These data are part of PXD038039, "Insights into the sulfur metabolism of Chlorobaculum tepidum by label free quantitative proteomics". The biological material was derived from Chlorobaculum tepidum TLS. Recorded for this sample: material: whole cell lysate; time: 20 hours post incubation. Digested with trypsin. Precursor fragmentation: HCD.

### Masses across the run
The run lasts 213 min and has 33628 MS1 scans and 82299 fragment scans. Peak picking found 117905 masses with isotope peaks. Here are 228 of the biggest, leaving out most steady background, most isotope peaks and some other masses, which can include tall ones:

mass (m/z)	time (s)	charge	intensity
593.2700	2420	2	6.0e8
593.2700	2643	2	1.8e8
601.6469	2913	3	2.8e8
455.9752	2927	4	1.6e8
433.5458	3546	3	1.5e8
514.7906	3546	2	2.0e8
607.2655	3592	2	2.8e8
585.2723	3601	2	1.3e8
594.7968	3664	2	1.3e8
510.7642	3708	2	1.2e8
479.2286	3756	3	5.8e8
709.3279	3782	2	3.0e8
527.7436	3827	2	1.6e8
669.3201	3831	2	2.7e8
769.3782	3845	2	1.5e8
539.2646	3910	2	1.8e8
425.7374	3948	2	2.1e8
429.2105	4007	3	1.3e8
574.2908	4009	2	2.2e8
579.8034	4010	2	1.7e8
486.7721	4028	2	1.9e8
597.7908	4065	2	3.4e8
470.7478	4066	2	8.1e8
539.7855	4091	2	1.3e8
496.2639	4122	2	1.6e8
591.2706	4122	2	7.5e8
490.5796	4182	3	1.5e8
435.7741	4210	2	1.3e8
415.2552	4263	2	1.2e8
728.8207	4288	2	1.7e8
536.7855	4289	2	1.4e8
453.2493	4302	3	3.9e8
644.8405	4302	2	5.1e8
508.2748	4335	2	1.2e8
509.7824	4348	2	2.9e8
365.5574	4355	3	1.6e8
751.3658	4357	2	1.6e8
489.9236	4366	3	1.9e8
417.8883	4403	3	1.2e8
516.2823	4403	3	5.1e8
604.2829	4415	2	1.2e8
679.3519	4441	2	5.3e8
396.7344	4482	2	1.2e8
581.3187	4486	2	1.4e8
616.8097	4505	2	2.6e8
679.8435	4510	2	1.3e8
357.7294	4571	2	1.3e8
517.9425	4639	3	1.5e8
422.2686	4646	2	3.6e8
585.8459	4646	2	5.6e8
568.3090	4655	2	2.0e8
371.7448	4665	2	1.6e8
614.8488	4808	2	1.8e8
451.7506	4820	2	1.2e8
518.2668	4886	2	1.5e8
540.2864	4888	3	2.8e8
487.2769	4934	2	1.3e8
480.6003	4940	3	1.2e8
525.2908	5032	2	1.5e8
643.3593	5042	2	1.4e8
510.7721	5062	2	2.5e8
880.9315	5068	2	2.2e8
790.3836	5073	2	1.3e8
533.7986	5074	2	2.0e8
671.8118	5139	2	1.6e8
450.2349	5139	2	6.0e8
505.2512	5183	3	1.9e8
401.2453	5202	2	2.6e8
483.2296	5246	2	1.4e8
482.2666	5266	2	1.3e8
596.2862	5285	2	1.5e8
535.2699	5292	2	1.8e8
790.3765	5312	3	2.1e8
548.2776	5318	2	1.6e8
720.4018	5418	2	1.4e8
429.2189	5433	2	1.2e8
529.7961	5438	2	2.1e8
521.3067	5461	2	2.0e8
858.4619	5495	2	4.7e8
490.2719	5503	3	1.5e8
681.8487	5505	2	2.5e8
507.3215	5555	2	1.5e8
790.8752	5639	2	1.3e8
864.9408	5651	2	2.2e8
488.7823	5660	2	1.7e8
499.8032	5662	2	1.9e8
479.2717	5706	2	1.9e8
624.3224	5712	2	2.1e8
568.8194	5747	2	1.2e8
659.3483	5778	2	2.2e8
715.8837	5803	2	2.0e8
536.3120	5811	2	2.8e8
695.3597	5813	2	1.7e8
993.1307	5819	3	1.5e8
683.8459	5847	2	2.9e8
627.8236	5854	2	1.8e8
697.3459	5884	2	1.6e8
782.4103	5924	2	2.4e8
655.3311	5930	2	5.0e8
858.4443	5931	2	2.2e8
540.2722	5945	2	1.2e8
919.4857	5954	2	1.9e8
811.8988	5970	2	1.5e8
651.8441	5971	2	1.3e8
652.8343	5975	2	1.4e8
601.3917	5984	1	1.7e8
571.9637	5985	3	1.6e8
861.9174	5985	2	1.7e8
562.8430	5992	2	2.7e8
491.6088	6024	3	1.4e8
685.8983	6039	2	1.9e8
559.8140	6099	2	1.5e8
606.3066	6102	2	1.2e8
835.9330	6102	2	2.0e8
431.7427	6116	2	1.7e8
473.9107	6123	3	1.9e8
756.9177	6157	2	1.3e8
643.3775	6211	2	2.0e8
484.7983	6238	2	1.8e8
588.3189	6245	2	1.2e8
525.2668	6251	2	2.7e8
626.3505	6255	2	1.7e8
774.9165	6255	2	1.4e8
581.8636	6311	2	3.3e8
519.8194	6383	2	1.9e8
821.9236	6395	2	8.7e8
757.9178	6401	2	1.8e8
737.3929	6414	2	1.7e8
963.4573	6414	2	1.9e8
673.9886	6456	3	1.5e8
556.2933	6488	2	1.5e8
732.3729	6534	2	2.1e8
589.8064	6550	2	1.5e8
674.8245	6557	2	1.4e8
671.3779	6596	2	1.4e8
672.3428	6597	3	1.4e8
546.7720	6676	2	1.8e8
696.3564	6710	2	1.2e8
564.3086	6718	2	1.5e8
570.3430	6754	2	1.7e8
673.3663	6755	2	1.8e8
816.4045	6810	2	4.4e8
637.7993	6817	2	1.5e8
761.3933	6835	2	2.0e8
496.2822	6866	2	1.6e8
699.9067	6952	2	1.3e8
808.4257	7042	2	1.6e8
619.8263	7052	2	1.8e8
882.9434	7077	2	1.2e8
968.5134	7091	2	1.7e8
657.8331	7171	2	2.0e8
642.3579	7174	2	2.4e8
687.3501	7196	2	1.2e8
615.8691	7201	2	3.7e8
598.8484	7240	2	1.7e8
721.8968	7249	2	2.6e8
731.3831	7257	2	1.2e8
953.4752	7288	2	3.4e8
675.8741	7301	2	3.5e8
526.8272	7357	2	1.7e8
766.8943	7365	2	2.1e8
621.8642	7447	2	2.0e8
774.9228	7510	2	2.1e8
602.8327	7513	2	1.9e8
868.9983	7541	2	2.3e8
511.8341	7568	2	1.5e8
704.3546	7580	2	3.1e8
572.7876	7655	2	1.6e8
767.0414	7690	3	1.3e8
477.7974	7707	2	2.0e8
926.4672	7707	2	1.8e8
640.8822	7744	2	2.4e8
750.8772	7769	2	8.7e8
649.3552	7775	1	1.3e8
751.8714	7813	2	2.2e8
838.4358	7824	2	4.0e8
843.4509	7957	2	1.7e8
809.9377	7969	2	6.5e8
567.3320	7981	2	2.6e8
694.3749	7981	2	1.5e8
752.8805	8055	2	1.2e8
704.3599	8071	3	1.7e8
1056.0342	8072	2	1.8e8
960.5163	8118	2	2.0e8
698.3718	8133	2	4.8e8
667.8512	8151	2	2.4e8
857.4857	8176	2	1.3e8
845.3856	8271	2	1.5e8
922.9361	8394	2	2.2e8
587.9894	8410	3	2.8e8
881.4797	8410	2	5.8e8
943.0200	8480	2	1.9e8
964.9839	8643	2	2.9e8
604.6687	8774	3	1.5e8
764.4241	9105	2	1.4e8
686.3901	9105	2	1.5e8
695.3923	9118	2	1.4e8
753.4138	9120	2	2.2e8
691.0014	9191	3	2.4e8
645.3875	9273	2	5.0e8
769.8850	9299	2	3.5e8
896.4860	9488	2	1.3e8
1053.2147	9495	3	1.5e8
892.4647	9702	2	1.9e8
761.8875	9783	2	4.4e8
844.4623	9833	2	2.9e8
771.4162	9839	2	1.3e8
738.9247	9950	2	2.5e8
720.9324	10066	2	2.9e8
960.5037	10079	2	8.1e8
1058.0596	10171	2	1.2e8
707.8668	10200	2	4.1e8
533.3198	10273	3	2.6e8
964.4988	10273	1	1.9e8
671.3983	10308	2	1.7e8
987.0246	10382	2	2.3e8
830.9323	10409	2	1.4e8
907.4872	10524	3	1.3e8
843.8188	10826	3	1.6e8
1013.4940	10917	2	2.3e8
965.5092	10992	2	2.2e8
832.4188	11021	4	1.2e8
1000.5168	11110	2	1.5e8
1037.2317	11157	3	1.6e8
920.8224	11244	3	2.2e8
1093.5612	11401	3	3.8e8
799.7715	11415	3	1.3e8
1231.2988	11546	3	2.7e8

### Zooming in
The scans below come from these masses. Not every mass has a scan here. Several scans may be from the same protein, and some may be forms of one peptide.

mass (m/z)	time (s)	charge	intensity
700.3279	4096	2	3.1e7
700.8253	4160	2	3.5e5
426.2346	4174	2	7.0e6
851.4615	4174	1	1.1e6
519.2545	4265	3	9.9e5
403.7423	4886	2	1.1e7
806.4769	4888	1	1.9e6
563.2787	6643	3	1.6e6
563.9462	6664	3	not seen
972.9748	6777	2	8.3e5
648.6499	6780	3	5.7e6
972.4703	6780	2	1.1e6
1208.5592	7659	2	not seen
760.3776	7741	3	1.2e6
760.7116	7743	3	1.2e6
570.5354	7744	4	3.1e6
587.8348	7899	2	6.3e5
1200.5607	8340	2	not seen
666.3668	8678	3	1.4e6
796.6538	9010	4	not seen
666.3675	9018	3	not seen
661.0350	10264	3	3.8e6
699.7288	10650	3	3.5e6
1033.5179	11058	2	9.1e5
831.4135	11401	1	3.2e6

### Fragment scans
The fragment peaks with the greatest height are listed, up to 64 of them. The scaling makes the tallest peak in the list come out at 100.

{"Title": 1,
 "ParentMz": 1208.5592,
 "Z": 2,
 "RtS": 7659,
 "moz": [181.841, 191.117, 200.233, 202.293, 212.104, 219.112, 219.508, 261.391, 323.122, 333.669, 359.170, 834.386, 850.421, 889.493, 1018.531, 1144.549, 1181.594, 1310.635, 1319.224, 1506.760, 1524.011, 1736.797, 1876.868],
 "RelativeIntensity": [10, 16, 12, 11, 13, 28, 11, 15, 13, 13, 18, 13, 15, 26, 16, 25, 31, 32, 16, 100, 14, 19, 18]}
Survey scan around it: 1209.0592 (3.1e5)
Peaks accounted for:
889.493  y_7
1018.531  y_8
1181.594  y_9
1310.635  y_10
1506.760  y_12
1736.797  y_14
219.112  b_2
1876.868  y_16-CH4SO
359.170  b_4-H2O
191.117  a_2
212.104  internal PN
Possible identities:
1) AFASVGM[+15.9949]DDPVEYEVRPNYLQ [0.90]
From: 7-cyano-7-deazaguanine synthase (queC, Q8KF00)

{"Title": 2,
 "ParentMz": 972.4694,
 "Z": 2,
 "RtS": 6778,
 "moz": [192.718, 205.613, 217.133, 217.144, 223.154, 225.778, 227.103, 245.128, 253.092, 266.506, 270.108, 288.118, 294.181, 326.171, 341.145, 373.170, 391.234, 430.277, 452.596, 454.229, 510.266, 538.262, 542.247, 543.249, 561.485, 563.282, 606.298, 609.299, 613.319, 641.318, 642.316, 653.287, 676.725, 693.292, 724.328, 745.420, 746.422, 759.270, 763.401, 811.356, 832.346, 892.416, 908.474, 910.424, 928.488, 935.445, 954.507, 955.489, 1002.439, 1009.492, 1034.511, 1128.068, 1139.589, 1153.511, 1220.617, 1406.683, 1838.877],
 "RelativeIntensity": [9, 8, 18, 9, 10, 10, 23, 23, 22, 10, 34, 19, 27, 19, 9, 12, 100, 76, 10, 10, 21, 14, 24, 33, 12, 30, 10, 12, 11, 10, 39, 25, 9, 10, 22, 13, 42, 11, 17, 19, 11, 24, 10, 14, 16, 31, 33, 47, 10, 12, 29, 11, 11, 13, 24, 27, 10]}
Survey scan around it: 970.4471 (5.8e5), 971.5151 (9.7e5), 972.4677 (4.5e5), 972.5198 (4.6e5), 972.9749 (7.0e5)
Peaks accounted for:
294.181  y_2
391.234  y_3
563.282  y_5
763.401  y_7
935.445  y_9
1034.511  y_10
1220.617  y_12
1406.683  y_14
288.118  b_3
538.262  b_5
653.287  b_6
724.328  b_7
811.356  b_8
910.424  b_9
1009.492  b_10
270.108  b_3-H2O
892.416  b_9-H2O
510.266  a_5
373.170  internal DASV
Possible identities:
1) GTELHDASVVGDTVGDPFK [0.99]
From: K(+)-insensitive pyrophosphate-energized proton pump (hppA, Q8KDT8)

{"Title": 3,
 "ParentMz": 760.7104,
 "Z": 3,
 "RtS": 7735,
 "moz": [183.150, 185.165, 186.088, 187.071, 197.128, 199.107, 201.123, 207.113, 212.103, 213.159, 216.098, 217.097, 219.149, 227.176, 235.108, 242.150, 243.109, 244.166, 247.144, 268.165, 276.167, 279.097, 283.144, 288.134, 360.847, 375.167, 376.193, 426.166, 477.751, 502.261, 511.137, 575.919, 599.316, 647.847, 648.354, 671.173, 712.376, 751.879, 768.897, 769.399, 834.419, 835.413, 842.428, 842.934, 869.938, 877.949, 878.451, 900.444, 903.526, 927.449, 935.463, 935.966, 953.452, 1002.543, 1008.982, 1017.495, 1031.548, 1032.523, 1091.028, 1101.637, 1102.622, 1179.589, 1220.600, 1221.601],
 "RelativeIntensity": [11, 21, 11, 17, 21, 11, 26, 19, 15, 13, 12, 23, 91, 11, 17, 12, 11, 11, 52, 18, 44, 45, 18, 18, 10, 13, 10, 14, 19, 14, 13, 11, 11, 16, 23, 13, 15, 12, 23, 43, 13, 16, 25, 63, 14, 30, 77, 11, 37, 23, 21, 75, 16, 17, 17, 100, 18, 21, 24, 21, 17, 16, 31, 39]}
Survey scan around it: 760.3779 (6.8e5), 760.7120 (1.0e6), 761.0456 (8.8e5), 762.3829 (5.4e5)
Peaks accounted for:
276.167  y_2
502.261  y_4
647.847  y_11^2
712.376  y_12^2
769.399  y_13^2
842.934  y_14^2
878.451  y_15^2
935.966  y_16^2
1017.495  y_17^2
1091.028  y_18^2
247.144  b_2
935.463  y_8-H2O
834.419  y_14-NH3^2
869.938  y_15-NH3^2
927.449  y_16-NH3^2
1008.982  y_17-NH3^2
219.149  a_2
185.165  internal VI-CO
187.071  internal DA
213.159  internal VI
279.097  internal YD
426.166  internal FYD
648.354  y_11^2 isotope
Possible identities:
1) VFYDAFNQ[+0.9840]VIEHGTRPETR [0.65]
2) VFYDAFN[+0.9840]QVIEHGTRPETR [0.10]
3) none of these [0.25]
The doubt is over which residue is modified.
From: 7-cyano-7-deazaguanine synthase (queC, Q8KF00), if the peptide is right

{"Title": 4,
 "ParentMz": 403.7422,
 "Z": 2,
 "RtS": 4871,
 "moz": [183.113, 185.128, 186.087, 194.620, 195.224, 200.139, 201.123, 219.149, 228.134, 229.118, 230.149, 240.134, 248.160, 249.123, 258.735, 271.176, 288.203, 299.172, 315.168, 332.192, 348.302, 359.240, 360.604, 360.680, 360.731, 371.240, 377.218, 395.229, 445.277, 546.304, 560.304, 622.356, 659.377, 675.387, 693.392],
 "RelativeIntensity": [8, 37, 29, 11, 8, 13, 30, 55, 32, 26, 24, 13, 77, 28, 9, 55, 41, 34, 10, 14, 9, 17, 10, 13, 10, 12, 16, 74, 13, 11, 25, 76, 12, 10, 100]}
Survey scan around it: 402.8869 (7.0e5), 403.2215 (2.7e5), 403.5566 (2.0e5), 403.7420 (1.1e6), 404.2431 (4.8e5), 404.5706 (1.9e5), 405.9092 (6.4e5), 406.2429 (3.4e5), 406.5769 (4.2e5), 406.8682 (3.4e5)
Peaks accounted for:
248.160  y_2
395.229  y_3
622.356  y_6
693.392  y_7
185.128  b_2
299.172  b_4
230.149  y_2-H2O
377.218  y_3-H2O
675.387  y_7-H2O
271.176  a_4
186.087  internal AGG
228.134  internal GGI
249.123  internal FT
Possible identities:
1) IAGGIFTK [0.99]
From: K(+)-insensitive pyrophosphate-energized proton pump (hppA, Q8KDT8)

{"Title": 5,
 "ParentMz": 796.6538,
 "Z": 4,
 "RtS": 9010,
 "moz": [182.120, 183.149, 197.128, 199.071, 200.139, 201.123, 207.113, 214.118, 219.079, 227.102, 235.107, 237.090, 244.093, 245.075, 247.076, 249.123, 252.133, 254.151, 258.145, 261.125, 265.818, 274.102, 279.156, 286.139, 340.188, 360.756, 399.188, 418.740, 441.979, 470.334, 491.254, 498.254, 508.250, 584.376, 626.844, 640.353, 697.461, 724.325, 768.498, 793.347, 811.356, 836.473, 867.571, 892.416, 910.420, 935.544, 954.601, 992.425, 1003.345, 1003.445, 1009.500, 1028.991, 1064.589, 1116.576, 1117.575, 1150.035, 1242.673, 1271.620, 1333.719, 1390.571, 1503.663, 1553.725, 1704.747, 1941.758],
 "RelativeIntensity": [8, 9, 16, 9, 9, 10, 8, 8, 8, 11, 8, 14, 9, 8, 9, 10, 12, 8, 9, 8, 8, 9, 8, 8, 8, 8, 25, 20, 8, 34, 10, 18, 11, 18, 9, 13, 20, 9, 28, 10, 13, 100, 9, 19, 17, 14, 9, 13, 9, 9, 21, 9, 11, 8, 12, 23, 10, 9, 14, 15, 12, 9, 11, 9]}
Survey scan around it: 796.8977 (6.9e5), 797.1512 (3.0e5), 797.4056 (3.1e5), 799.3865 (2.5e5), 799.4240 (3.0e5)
Peaks accounted for:
470.334  y_4
584.376  y_5
697.461  y_6
768.498  y_7
867.571  y_8
954.601  y_9
724.325  b_7
811.356  b_8
910.420  b_9
1009.500  b_10
1553.725  b_16
793.347  b_8-H2O
892.416  b_9-H2O
1150.035  b_23-NH3^2
258.145  internal ASV
274.102  internal DAS
Possible identities:
1) GTELHDASVVGDTVGDPFKDTSSVALNPIIK via the M+1 peak [0.90]
From: K(+)-insensitive pyrophosphate-energized proton pump (hppA, Q8KDT8)

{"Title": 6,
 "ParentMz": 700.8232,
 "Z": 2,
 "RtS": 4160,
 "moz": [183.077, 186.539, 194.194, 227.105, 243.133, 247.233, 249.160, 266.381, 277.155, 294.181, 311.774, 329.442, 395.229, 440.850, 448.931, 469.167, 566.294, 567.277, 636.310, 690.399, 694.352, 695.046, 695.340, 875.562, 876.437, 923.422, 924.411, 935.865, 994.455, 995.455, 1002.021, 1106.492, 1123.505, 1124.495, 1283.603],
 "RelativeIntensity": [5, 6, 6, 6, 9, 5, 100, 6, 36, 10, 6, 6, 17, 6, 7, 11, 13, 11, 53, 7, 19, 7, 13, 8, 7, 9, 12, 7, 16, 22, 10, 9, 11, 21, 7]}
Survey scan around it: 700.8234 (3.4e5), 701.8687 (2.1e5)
Peaks accounted for:
294.181  y_2
395.229  y_3
566.294  y_5
694.352  y_7
924.411  y_9
1124.495  y_11
277.155  b_2
249.160  a_2
243.133  internal LE
Possible identities:
1) YLEAN[+0.9840]DGAGNTFK [0.45]
2) YLEANDGAGN[+0.9840]TFK [0.40]
3) YLEANDGAGNTFK via the M+1 peak [0.05]
From: K(+)-insensitive pyrophosphate-energized proton pump (hppA, Q8KDT8)

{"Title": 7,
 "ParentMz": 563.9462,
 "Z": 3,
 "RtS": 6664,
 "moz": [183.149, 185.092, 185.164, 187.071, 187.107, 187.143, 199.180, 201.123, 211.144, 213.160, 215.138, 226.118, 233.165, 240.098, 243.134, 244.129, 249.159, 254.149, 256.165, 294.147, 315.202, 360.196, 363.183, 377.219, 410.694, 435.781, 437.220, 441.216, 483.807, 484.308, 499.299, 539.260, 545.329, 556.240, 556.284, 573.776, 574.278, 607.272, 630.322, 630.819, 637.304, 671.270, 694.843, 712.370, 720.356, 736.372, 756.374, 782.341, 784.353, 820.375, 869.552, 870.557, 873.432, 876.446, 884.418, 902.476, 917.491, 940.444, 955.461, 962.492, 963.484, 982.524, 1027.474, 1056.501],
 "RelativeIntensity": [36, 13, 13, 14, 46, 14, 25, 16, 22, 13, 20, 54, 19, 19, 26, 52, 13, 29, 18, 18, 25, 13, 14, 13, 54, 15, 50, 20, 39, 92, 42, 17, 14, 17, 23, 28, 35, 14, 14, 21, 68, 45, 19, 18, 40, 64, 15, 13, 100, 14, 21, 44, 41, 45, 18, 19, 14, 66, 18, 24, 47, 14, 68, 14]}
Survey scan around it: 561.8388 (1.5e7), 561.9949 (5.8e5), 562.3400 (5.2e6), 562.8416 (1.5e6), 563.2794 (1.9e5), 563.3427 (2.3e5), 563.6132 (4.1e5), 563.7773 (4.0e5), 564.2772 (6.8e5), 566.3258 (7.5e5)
Peaks accounted for:
360.196  y_3
637.304  y_5
736.372  y_6
873.432  y_7
437.220  y_7^2
573.776  y_10^2
630.322  y_11^2
694.843  y_12^2
187.071  b_2
574.278  b_11-H2O^2
630.819  y_11^2 isotope
Possible identities:
1) EGLELAAMHVNYGQR via the M+2 peak [0.99]
From: 7-cyano-7-deazaguanine synthase (queC, Q8KF00)

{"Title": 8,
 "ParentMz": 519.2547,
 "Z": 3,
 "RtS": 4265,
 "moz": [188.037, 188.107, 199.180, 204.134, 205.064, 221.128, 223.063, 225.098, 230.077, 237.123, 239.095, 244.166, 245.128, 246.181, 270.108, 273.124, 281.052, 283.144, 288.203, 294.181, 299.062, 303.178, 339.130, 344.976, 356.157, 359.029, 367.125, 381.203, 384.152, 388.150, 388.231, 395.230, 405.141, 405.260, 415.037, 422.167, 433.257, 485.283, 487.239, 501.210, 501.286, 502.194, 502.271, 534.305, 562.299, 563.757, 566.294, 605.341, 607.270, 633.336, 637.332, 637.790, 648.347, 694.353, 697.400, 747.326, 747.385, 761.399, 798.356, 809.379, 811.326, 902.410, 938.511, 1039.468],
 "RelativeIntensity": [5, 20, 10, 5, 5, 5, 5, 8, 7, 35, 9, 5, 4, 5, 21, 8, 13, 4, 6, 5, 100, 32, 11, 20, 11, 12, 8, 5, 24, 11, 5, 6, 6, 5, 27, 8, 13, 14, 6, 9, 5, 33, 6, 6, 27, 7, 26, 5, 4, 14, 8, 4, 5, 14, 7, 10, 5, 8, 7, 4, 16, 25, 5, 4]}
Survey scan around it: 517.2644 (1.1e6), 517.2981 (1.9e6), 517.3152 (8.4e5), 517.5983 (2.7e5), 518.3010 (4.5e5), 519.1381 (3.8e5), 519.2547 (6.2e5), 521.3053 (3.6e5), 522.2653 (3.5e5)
Peaks accounted for:
294.181  y_2
395.230  y_3
566.294  y_5
637.332  y_6
694.353  y_7
809.379  y_8
433.257  b_3
562.299  b_4
633.336  b_5
747.385  b_6
405.260  a_3
534.305  a_4
605.341  a_5
Possible identities:
1) RYLEANDGAGNTFK [0.99]
From: K(+)-insensitive pyrophosphate-energized proton pump (hppA, Q8KDT8)

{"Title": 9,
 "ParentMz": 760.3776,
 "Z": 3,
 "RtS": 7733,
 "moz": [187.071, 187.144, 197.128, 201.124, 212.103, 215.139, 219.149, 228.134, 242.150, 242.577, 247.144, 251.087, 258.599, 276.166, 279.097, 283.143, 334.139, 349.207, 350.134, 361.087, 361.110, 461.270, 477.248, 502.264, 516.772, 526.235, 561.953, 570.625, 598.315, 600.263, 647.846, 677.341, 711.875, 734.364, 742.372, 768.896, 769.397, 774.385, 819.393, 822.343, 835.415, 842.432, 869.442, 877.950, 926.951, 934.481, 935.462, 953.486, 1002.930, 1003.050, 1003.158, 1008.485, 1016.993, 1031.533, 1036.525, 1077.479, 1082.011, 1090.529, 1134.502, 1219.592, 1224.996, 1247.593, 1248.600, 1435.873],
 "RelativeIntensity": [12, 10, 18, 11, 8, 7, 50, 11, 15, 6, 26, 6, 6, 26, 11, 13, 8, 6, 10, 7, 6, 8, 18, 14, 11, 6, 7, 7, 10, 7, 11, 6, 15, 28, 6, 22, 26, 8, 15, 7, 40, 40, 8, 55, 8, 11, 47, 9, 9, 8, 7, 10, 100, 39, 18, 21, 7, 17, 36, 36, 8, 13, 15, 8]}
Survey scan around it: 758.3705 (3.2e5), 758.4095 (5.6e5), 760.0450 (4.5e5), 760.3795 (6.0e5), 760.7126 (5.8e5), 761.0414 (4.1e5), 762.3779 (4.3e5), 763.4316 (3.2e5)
Peaks accounted for:
276.166  y_2
502.264  y_4
953.486  y_8
477.248  y_8^2
598.315  y_10^2
647.846  y_11^2
711.875  y_12^2
768.896  y_13^2
842.432  y_14^2
877.950  y_15^2
935.462  y_16^2
1016.993  y_17^2
1090.529  y_18^2
247.144  b_2
869.442  y_15-NH3^2
926.951  y_16-NH3^2
1008.485  y_17-NH3^2
1082.011  y_18-NH3^2
219.149  a_2
187.071  internal DA
228.134  internal QV
279.097  internal YD
334.139  internal DAF
350.134  internal YDA
769.397  y_13^2 isotope
Possible identities:
1) VFYDAFNQVIEHGTRPETR [0.99]
From: 7-cyano-7-deazaguanine synthase (queC, Q8KF00)

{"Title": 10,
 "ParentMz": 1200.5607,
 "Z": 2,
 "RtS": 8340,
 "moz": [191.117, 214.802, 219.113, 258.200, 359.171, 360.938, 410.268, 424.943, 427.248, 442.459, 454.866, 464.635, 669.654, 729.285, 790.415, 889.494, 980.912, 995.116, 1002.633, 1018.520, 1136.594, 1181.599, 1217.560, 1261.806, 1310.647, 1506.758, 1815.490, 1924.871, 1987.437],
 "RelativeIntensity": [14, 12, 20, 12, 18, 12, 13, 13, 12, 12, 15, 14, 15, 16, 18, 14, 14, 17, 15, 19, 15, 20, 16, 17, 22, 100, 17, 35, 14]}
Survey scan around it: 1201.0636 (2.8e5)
Compared with scan 1, the neutral mass is about 16.00 Da lighter. Shared peaks include scan 1's b_2, y_7, y_8, y_9, y_10 and y_12.
Peaks accounted for:
790.415  y_6
889.494  y_7
1018.520  y_8
1181.599  y_9
1310.647  y_10
1506.758  y_12
1924.871  y_16
219.113  b_2
359.171  b_4-H2O
191.117  a_2
Possible identities:
1) AFASVGMDDPVEYEVRPNYLQ [0.90]
From: 7-cyano-7-deazaguanine synthase (queC, Q8KF00)

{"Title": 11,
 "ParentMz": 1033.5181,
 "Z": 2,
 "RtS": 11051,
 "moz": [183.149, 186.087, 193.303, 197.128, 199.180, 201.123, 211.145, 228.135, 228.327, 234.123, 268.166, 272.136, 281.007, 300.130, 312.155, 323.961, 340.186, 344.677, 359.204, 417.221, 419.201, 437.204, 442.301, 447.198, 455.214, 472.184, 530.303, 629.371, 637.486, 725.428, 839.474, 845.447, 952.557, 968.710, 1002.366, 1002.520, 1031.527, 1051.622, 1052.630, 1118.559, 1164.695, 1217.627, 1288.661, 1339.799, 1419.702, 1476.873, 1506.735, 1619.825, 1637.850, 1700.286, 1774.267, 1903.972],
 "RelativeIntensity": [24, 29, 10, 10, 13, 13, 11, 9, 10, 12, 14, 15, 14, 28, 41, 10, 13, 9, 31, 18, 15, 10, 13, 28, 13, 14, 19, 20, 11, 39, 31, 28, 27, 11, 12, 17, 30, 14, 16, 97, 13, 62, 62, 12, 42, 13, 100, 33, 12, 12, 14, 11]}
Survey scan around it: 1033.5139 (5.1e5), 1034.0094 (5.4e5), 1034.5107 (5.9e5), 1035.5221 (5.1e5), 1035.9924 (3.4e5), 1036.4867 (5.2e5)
Peaks accounted for:
417.221  y_4
530.303  y_5
629.371  y_6
845.447  y_8
1031.527  y_9
1118.559  y_10
1217.627  y_11
1288.661  y_12
1419.702  y_13
1506.735  y_14
1619.825  y_15
186.087  b_2
300.130  b_3
447.198  b_4
272.136  a_3
419.201  a_4
201.123  internal LS
Possible identities:
1) NANFLSMAVSWSEVIGANR [0.90]
From: 7-cyano-7-deazaguanine synthase (queC, Q8KF00)

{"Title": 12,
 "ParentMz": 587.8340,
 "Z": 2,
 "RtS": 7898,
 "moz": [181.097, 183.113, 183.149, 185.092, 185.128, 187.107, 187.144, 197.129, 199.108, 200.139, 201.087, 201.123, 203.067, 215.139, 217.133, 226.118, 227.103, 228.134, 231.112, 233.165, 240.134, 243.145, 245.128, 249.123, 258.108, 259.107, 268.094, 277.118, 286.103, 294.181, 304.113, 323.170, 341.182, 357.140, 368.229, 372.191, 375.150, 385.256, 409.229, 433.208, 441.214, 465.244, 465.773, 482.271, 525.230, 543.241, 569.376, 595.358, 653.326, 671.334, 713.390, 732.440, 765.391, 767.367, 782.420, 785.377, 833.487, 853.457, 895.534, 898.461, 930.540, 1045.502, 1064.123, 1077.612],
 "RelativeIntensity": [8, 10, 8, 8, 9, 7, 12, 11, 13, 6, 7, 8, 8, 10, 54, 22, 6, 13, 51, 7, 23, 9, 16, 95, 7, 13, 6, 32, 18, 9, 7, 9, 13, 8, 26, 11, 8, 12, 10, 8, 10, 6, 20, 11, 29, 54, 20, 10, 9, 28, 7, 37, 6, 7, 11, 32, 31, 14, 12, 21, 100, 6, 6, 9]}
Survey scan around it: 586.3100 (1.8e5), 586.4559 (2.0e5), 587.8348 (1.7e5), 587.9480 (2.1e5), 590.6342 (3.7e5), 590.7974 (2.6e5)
Peaks accounted for:
385.256  y_3
569.376  y_5
732.440  y_6
833.487  y_7
930.540  y_8
465.773  y_8^2
1077.612  y_9
245.128  b_2
368.229  y_3-NH3
217.133  a_2
433.208  internal PTYA
Possible identities:
1) PFPTYAIPLR [0.99]
From: K(+)-insensitive pyrophosphate-energized proton pump (hppA, Q8KDT8)

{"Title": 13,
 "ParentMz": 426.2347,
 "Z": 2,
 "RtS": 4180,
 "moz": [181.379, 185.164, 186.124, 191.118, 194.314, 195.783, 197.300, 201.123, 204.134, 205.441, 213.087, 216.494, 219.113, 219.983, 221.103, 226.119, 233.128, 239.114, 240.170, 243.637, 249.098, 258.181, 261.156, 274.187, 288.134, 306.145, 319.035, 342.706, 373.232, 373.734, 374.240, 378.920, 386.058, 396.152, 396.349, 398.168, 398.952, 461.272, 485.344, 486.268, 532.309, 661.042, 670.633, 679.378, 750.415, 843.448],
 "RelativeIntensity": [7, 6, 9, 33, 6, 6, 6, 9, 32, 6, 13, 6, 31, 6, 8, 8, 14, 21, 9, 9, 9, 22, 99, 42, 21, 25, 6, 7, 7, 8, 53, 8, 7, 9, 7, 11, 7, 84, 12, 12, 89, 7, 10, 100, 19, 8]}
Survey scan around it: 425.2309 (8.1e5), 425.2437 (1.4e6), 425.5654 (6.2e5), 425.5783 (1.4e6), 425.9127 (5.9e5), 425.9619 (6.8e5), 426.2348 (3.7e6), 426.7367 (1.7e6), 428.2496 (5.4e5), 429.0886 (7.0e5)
Peaks accounted for:
204.134  y_2
261.156  y_3
374.240  y_4
461.272  y_5
532.309  y_6
679.378  y_7
750.415  y_8
186.124  y_2-H2O
191.118  internal AF-CO
201.123  internal SL
219.113  internal AF
288.134  internal FAS-H2O
306.145  internal FAS
Possible identities:
1) TAFASLGGK [0.99]
From: K(+)-insensitive pyrophosphate-energized proton pump (hppA, Q8KDT8)

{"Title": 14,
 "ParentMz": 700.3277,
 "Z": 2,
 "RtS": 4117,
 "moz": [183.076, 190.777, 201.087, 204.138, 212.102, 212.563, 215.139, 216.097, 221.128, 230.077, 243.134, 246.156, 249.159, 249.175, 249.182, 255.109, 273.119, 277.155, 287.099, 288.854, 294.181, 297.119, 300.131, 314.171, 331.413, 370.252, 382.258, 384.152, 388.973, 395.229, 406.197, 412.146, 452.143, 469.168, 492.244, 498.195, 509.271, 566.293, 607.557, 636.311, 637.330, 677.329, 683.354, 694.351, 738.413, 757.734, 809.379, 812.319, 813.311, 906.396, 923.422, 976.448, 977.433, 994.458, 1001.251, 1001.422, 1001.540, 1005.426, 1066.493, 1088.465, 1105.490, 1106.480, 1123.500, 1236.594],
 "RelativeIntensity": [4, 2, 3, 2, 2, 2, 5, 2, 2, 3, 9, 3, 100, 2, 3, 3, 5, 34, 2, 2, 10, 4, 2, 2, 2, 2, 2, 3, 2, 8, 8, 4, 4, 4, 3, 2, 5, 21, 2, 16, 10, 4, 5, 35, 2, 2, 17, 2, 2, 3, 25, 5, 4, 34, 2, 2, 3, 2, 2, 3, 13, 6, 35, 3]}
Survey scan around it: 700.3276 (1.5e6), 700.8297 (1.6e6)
Against scan 8, the neutral mass is about 156.10 Da lighter. Shared peaks include scan 8's y_2, y_3, y_5, y_6, y_7 and y_8. Shifted by that mass: that scan's b_3 to 277.155 (b_2 here), b_4 to 406.197 (b_3 here).
Peaks accounted for:
294.181  y_2
395.229  y_3
509.271  y_4
566.293  y_5
637.330  y_6
694.351  y_7
809.379  y_8
923.422  y_9
994.458  y_10
1123.500  y_11
1236.594  y_12
277.155  b_2
406.197  b_3
1005.426  b_10
1106.480  b_11
492.244  y_4-NH3
677.329  y_7-NH3
906.396  y_9-NH3
976.448  y_10-H2O
977.433  y_10-NH3
1105.490  y_11-H2O
1088.465  b_11-H2O
249.159  a_2
183.076  internal EA-H2O
201.087  internal EA
215.139  internal LE-CO
216.097  internal NT
230.077  internal ND
243.134  internal LE
255.109  internal GNT-H2O
273.119  internal GNT
287.099  internal NDG
300.131  internal GAGN
314.171  internal LEA
Possible identities:
1) YLEANDGAGNTFK [0.99]
From: K(+)-insensitive pyrophosphate-energized proton pump (hppA, Q8KDT8)

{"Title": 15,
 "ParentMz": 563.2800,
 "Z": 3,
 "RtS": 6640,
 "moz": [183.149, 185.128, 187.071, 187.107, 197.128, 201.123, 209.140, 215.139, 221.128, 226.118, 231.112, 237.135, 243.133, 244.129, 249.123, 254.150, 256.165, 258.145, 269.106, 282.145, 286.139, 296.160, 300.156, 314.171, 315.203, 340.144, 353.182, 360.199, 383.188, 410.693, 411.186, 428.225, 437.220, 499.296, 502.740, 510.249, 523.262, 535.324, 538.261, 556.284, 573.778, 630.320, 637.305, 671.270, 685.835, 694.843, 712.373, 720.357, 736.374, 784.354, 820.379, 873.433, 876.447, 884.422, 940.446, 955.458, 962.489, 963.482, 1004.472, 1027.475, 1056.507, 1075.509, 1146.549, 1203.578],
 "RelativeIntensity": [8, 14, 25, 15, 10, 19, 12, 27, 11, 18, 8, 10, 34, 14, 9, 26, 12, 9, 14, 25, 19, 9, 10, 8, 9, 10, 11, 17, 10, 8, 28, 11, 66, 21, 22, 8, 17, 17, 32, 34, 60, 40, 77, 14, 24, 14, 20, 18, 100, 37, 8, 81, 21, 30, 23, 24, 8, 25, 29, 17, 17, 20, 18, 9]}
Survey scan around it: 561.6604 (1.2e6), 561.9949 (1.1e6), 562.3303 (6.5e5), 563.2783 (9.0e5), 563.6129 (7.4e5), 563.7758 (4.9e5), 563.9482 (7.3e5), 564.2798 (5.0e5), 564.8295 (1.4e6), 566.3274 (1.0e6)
Peaks accounted for:
360.199  y_3
523.262  y_4
637.305  y_5
736.374  y_6
873.433  y_7
437.220  y_7^2
1004.472  y_8
502.740  y_8^2
1075.509  y_9
538.261  y_9^2
1146.549  y_10
573.778  y_10^2
630.320  y_11^2
694.843  y_12^2
187.071  b_2
300.156  b_3
685.835  y_12-H2O^2
282.145  b_3-H2O
411.186  b_4-H2O
185.128  internal LA
209.140  internal HV-CO
215.139  internal LE-CO
237.135  internal HV
243.133  internal LE
256.165  internal LAA
269.106  internal MH
296.160  internal ELA-H2O
314.171  internal ELA
340.144  internal AMH
Possible identities:
1) EGLELAAMHVNYGQR [0.99]
From: 7-cyano-7-deazaguanine synthase (queC, Q8KF00)
Likely co-fragmented peptide: VSGVLDDFM[+15.9949]K/2 at m/z 563.78, with b_2 187.107, b_3 244.129, y_5 671.270, y_6 784.354, y_8 940.446, y_9 1027.475

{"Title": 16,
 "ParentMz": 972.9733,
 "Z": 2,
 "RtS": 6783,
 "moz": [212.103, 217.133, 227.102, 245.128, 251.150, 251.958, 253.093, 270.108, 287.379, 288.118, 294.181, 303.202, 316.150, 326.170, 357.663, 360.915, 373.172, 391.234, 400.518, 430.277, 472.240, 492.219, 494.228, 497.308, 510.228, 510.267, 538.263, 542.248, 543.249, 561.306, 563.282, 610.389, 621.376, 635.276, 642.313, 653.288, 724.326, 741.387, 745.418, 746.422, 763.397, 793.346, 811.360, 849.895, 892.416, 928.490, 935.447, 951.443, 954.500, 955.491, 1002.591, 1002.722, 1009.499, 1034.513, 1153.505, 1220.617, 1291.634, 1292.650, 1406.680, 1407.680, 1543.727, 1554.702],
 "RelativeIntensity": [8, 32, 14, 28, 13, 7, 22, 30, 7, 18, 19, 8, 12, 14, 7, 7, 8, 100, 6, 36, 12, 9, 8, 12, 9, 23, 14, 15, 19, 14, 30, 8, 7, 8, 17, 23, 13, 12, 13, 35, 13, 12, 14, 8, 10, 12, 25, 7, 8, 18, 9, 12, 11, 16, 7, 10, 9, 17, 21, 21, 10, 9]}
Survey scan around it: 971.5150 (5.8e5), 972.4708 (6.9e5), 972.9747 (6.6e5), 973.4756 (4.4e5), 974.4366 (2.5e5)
Peaks accounted for:
294.181  y_2
391.234  y_3
563.282  y_5
763.397  y_7
935.447  y_9
1034.513  y_10
1220.617  y_12
1406.680  y_14
1543.727  y_15
288.118  b_3
538.263  b_5
653.288  b_6
724.326  b_7
811.360  b_8
1009.499  b_10
270.108  b_3-H2O
635.276  b_6-H2O
793.346  b_8-H2O
892.416  b_9-H2O
510.267  a_5
217.133  internal PF-CO
245.128  internal PF
251.150  internal LH
253.093  internal HD
316.150  internal DTV
373.172  internal DASV
1407.680  y_14 isotope
Possible identities:
1) GTELHDASVVGDTVGDPFK via the M+1 peak [0.99]
From: K(+)-insensitive pyrophosphate-energized proton pump (hppA, Q8KDT8)

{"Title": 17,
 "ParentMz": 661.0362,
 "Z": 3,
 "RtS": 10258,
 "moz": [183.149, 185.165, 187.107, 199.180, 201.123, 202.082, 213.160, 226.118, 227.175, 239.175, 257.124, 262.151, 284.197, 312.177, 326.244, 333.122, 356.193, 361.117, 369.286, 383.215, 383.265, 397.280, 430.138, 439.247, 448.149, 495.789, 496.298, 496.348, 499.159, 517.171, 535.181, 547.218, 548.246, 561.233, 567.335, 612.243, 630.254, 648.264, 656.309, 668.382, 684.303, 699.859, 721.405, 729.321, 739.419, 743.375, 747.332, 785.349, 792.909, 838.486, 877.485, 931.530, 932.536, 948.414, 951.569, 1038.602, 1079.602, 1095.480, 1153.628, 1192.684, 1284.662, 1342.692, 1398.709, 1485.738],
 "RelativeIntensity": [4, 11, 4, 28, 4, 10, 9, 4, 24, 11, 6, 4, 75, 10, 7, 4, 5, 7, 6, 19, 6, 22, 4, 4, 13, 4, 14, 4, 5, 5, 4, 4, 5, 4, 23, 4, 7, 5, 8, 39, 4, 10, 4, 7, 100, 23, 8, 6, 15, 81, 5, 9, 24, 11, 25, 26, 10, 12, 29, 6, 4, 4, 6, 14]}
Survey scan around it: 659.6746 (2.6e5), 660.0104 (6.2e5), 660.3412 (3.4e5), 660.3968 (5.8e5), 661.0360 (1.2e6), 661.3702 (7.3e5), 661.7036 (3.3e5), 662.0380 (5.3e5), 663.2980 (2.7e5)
Peaks accounted for:
312.177  y_2
383.215  y_3
496.298  y_4
567.335  y_5
668.382  y_6
739.419  y_7
838.486  y_8
951.569  y_9
1038.602  y_10
1153.628  y_11
1284.662  y_12
1398.709  y_14
699.859  y_14^2
1485.738  y_15
743.375  y_15^2
792.909  y_16^2
284.197  b_3
397.280  b_4
496.348  b_5
721.405  y_7-H2O
369.286  a_4
185.165  internal VL-CO
187.107  internal VS
199.180  internal LL-CO
201.123  internal SL
202.082  internal SGG
213.160  internal VL
227.175  internal LL
326.244  internal VLL
333.122  internal SGGM
361.117  internal GGMD
Possible identities:
1) AVLLVSGGMDSLVATALAHR [0.99]
From: 7-cyano-7-deazaguanine synthase (queC, Q8KF00)

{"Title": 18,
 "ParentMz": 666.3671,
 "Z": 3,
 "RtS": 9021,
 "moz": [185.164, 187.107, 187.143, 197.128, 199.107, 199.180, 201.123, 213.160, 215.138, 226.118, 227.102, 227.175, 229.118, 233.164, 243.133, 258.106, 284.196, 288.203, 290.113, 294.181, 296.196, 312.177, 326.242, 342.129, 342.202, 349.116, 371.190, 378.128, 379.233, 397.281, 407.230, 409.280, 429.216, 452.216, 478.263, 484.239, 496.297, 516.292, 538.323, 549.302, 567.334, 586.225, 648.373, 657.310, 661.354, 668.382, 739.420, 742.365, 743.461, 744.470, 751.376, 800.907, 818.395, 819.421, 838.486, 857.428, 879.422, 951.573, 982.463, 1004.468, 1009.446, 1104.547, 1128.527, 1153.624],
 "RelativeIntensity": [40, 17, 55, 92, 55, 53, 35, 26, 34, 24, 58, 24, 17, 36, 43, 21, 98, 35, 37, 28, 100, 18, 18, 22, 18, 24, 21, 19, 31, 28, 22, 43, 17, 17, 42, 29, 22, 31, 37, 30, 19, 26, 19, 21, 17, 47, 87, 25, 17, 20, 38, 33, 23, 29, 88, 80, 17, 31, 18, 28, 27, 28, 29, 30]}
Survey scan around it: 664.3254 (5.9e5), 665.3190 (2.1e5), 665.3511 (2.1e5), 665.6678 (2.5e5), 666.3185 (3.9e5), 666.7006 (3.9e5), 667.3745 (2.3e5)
Compared with scan 17, this peptide measures about 15.99 Da heavier. The peaks in common include scan 17's y_2, y_4, y_5, y_6, y_7, y_8, y_9 and y_11. Shifted by that mass, divided by the ion's charge: that scan's y_15^2 to 751.376, y_16^2 to 800.907.
Peaks accounted for:
312.177  y_2
496.297  y_4
567.334  y_5
668.382  y_6
739.420  y_7
838.486  y_8
951.573  y_9
1153.624  y_11
751.376  y_15^2
800.907  y_16^2
284.196  b_3
397.281  b_4
742.365  y_15-H2O^2
326.242  internal VLL
349.116  internal SGGM[+15.9949]
Possible identities:
1) AVLLVSGGM[+15.9949]DSLVATALAHR [0.99]
From: 7-cyano-7-deazaguanine synthase (queC, Q8KF00)

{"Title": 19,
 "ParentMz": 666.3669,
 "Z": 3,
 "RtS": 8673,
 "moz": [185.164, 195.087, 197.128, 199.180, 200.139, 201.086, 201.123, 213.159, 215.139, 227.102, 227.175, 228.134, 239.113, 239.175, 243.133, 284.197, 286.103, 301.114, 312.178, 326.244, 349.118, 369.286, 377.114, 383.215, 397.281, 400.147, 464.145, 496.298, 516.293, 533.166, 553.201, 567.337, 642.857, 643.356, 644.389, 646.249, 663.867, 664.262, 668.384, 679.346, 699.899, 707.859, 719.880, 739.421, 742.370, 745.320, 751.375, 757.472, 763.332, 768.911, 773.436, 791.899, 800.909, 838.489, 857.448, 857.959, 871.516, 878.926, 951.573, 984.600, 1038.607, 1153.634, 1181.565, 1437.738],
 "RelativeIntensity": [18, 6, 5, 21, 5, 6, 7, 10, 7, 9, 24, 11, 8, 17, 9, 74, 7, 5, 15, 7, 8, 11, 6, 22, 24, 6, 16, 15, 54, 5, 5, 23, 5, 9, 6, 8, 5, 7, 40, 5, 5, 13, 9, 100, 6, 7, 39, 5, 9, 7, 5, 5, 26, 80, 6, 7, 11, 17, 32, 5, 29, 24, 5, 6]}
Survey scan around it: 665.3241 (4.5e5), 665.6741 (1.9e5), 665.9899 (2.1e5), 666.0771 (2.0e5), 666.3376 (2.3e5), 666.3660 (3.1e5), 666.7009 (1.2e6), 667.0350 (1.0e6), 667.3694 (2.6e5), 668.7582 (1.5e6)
The same precursor as scan 18, but 6 min earlier. Recurring here: that scan's y_5, y_6, y_7, y_8, y_9, y_11, y_15^2 and y_16^2.
Peaks accounted for:
312.178  y_2
383.215  y_3
496.298  y_4
567.337  y_5
668.384  y_6
739.421  y_7
838.489  y_8
951.573  y_9
1038.607  y_10
1153.634  y_11
679.346  y_13^2
707.859  y_14^2
751.375  y_15^2
800.909  y_16^2
857.448  y_17^2
284.197  b_3
397.281  b_4
1437.738  y_15-CH4SO
742.370  y_15-H2O^2
768.911  y_16-CH4SO^2
791.899  y_16-H2O^2
369.286  a_4
185.164  internal VL-CO
199.180  internal LL-CO
201.123  internal SL
213.159  internal VL
227.175  internal LL
326.244  internal VLL
349.118  internal SGGM[+15.9949]
377.114  internal GGM[+15.9949]D
Possible identities:
1) AVLLVSGGM[+15.9949]DSLVATALAHR [0.99]
From: 7-cyano-7-deazaguanine synthase (queC, Q8KF00)

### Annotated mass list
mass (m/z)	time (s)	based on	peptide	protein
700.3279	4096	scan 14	YLEANDGAGNTFK	hppA
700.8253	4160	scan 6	YLEAN[+0.9840]DGAGNTFK (modification uncertain)	hppA
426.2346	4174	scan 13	TAFASLGGK	hppA
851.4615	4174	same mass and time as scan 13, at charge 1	TAFASLGGK	hppA
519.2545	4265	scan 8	RYLEANDGAGNTFK	hppA
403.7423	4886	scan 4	IAGGIFTK	hppA
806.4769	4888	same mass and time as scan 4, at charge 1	IAGGIFTK	hppA
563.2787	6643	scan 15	EGLELAAMHVNYGQR	queC
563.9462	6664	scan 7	EGLELAAMHVNYGQR via the M+2 peak	queC
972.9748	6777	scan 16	GTELHDASVVGDTVGDPFK via the M+1 peak	hppA
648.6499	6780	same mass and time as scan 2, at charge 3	GTELHDASVVGDTVGDPFK	hppA
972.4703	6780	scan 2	GTELHDASVVGDTVGDPFK	hppA
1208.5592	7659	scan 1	AFASVGM[+15.9949]DDPVEYEVRPNYLQ	queC
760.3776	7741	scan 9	VFYDAFNQVIEHGTRPETR	queC
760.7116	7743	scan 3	VFYDAFNQ[+0.9840]VIEHGTRPETR (uncertain)	queC, if the peptide is right
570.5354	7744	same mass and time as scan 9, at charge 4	VFYDAFNQVIEHGTRPETR	queC
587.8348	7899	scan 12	PFPTYAIPLR	hppA
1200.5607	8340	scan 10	AFASVGMDDPVEYEVRPNYLQ	queC
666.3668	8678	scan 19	AVLLVSGGM[+15.9949]DSLVATALAHR	queC
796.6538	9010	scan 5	GTELHDASVVGDTVGDPFKDTSSVALNPIIK via the M+1 peak	hppA
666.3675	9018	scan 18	AVLLVSGGM[+15.9949]DSLVATALAHR	queC
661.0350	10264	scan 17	AVLLVSGGMDSLVATALAHR	queC
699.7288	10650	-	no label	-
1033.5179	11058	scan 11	NANFLSMAVSWSEVIGANR	queC
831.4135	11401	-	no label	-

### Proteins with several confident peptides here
- Scans 1, 7, 9, 10, 11, 15, 17, 18 and 19: 5 peptides of 7-cyano-7-deazaguanine synthase (queC, Q8KF00). These scans cover residues 3-37, 100-118, 137-155 and 207-227 of its 227 residues. Scan 3 may belong here too.
- Scans 2, 4, 5, 6, 8, 12, 13, 14 and 16: 7 peptides of K(+)-insensitive pyrophosphate-energized proton pump (hppA, Q8KDT8). These scans cover residues 110-128, 177-184, 484-497 and 670-700 of its 750 residues.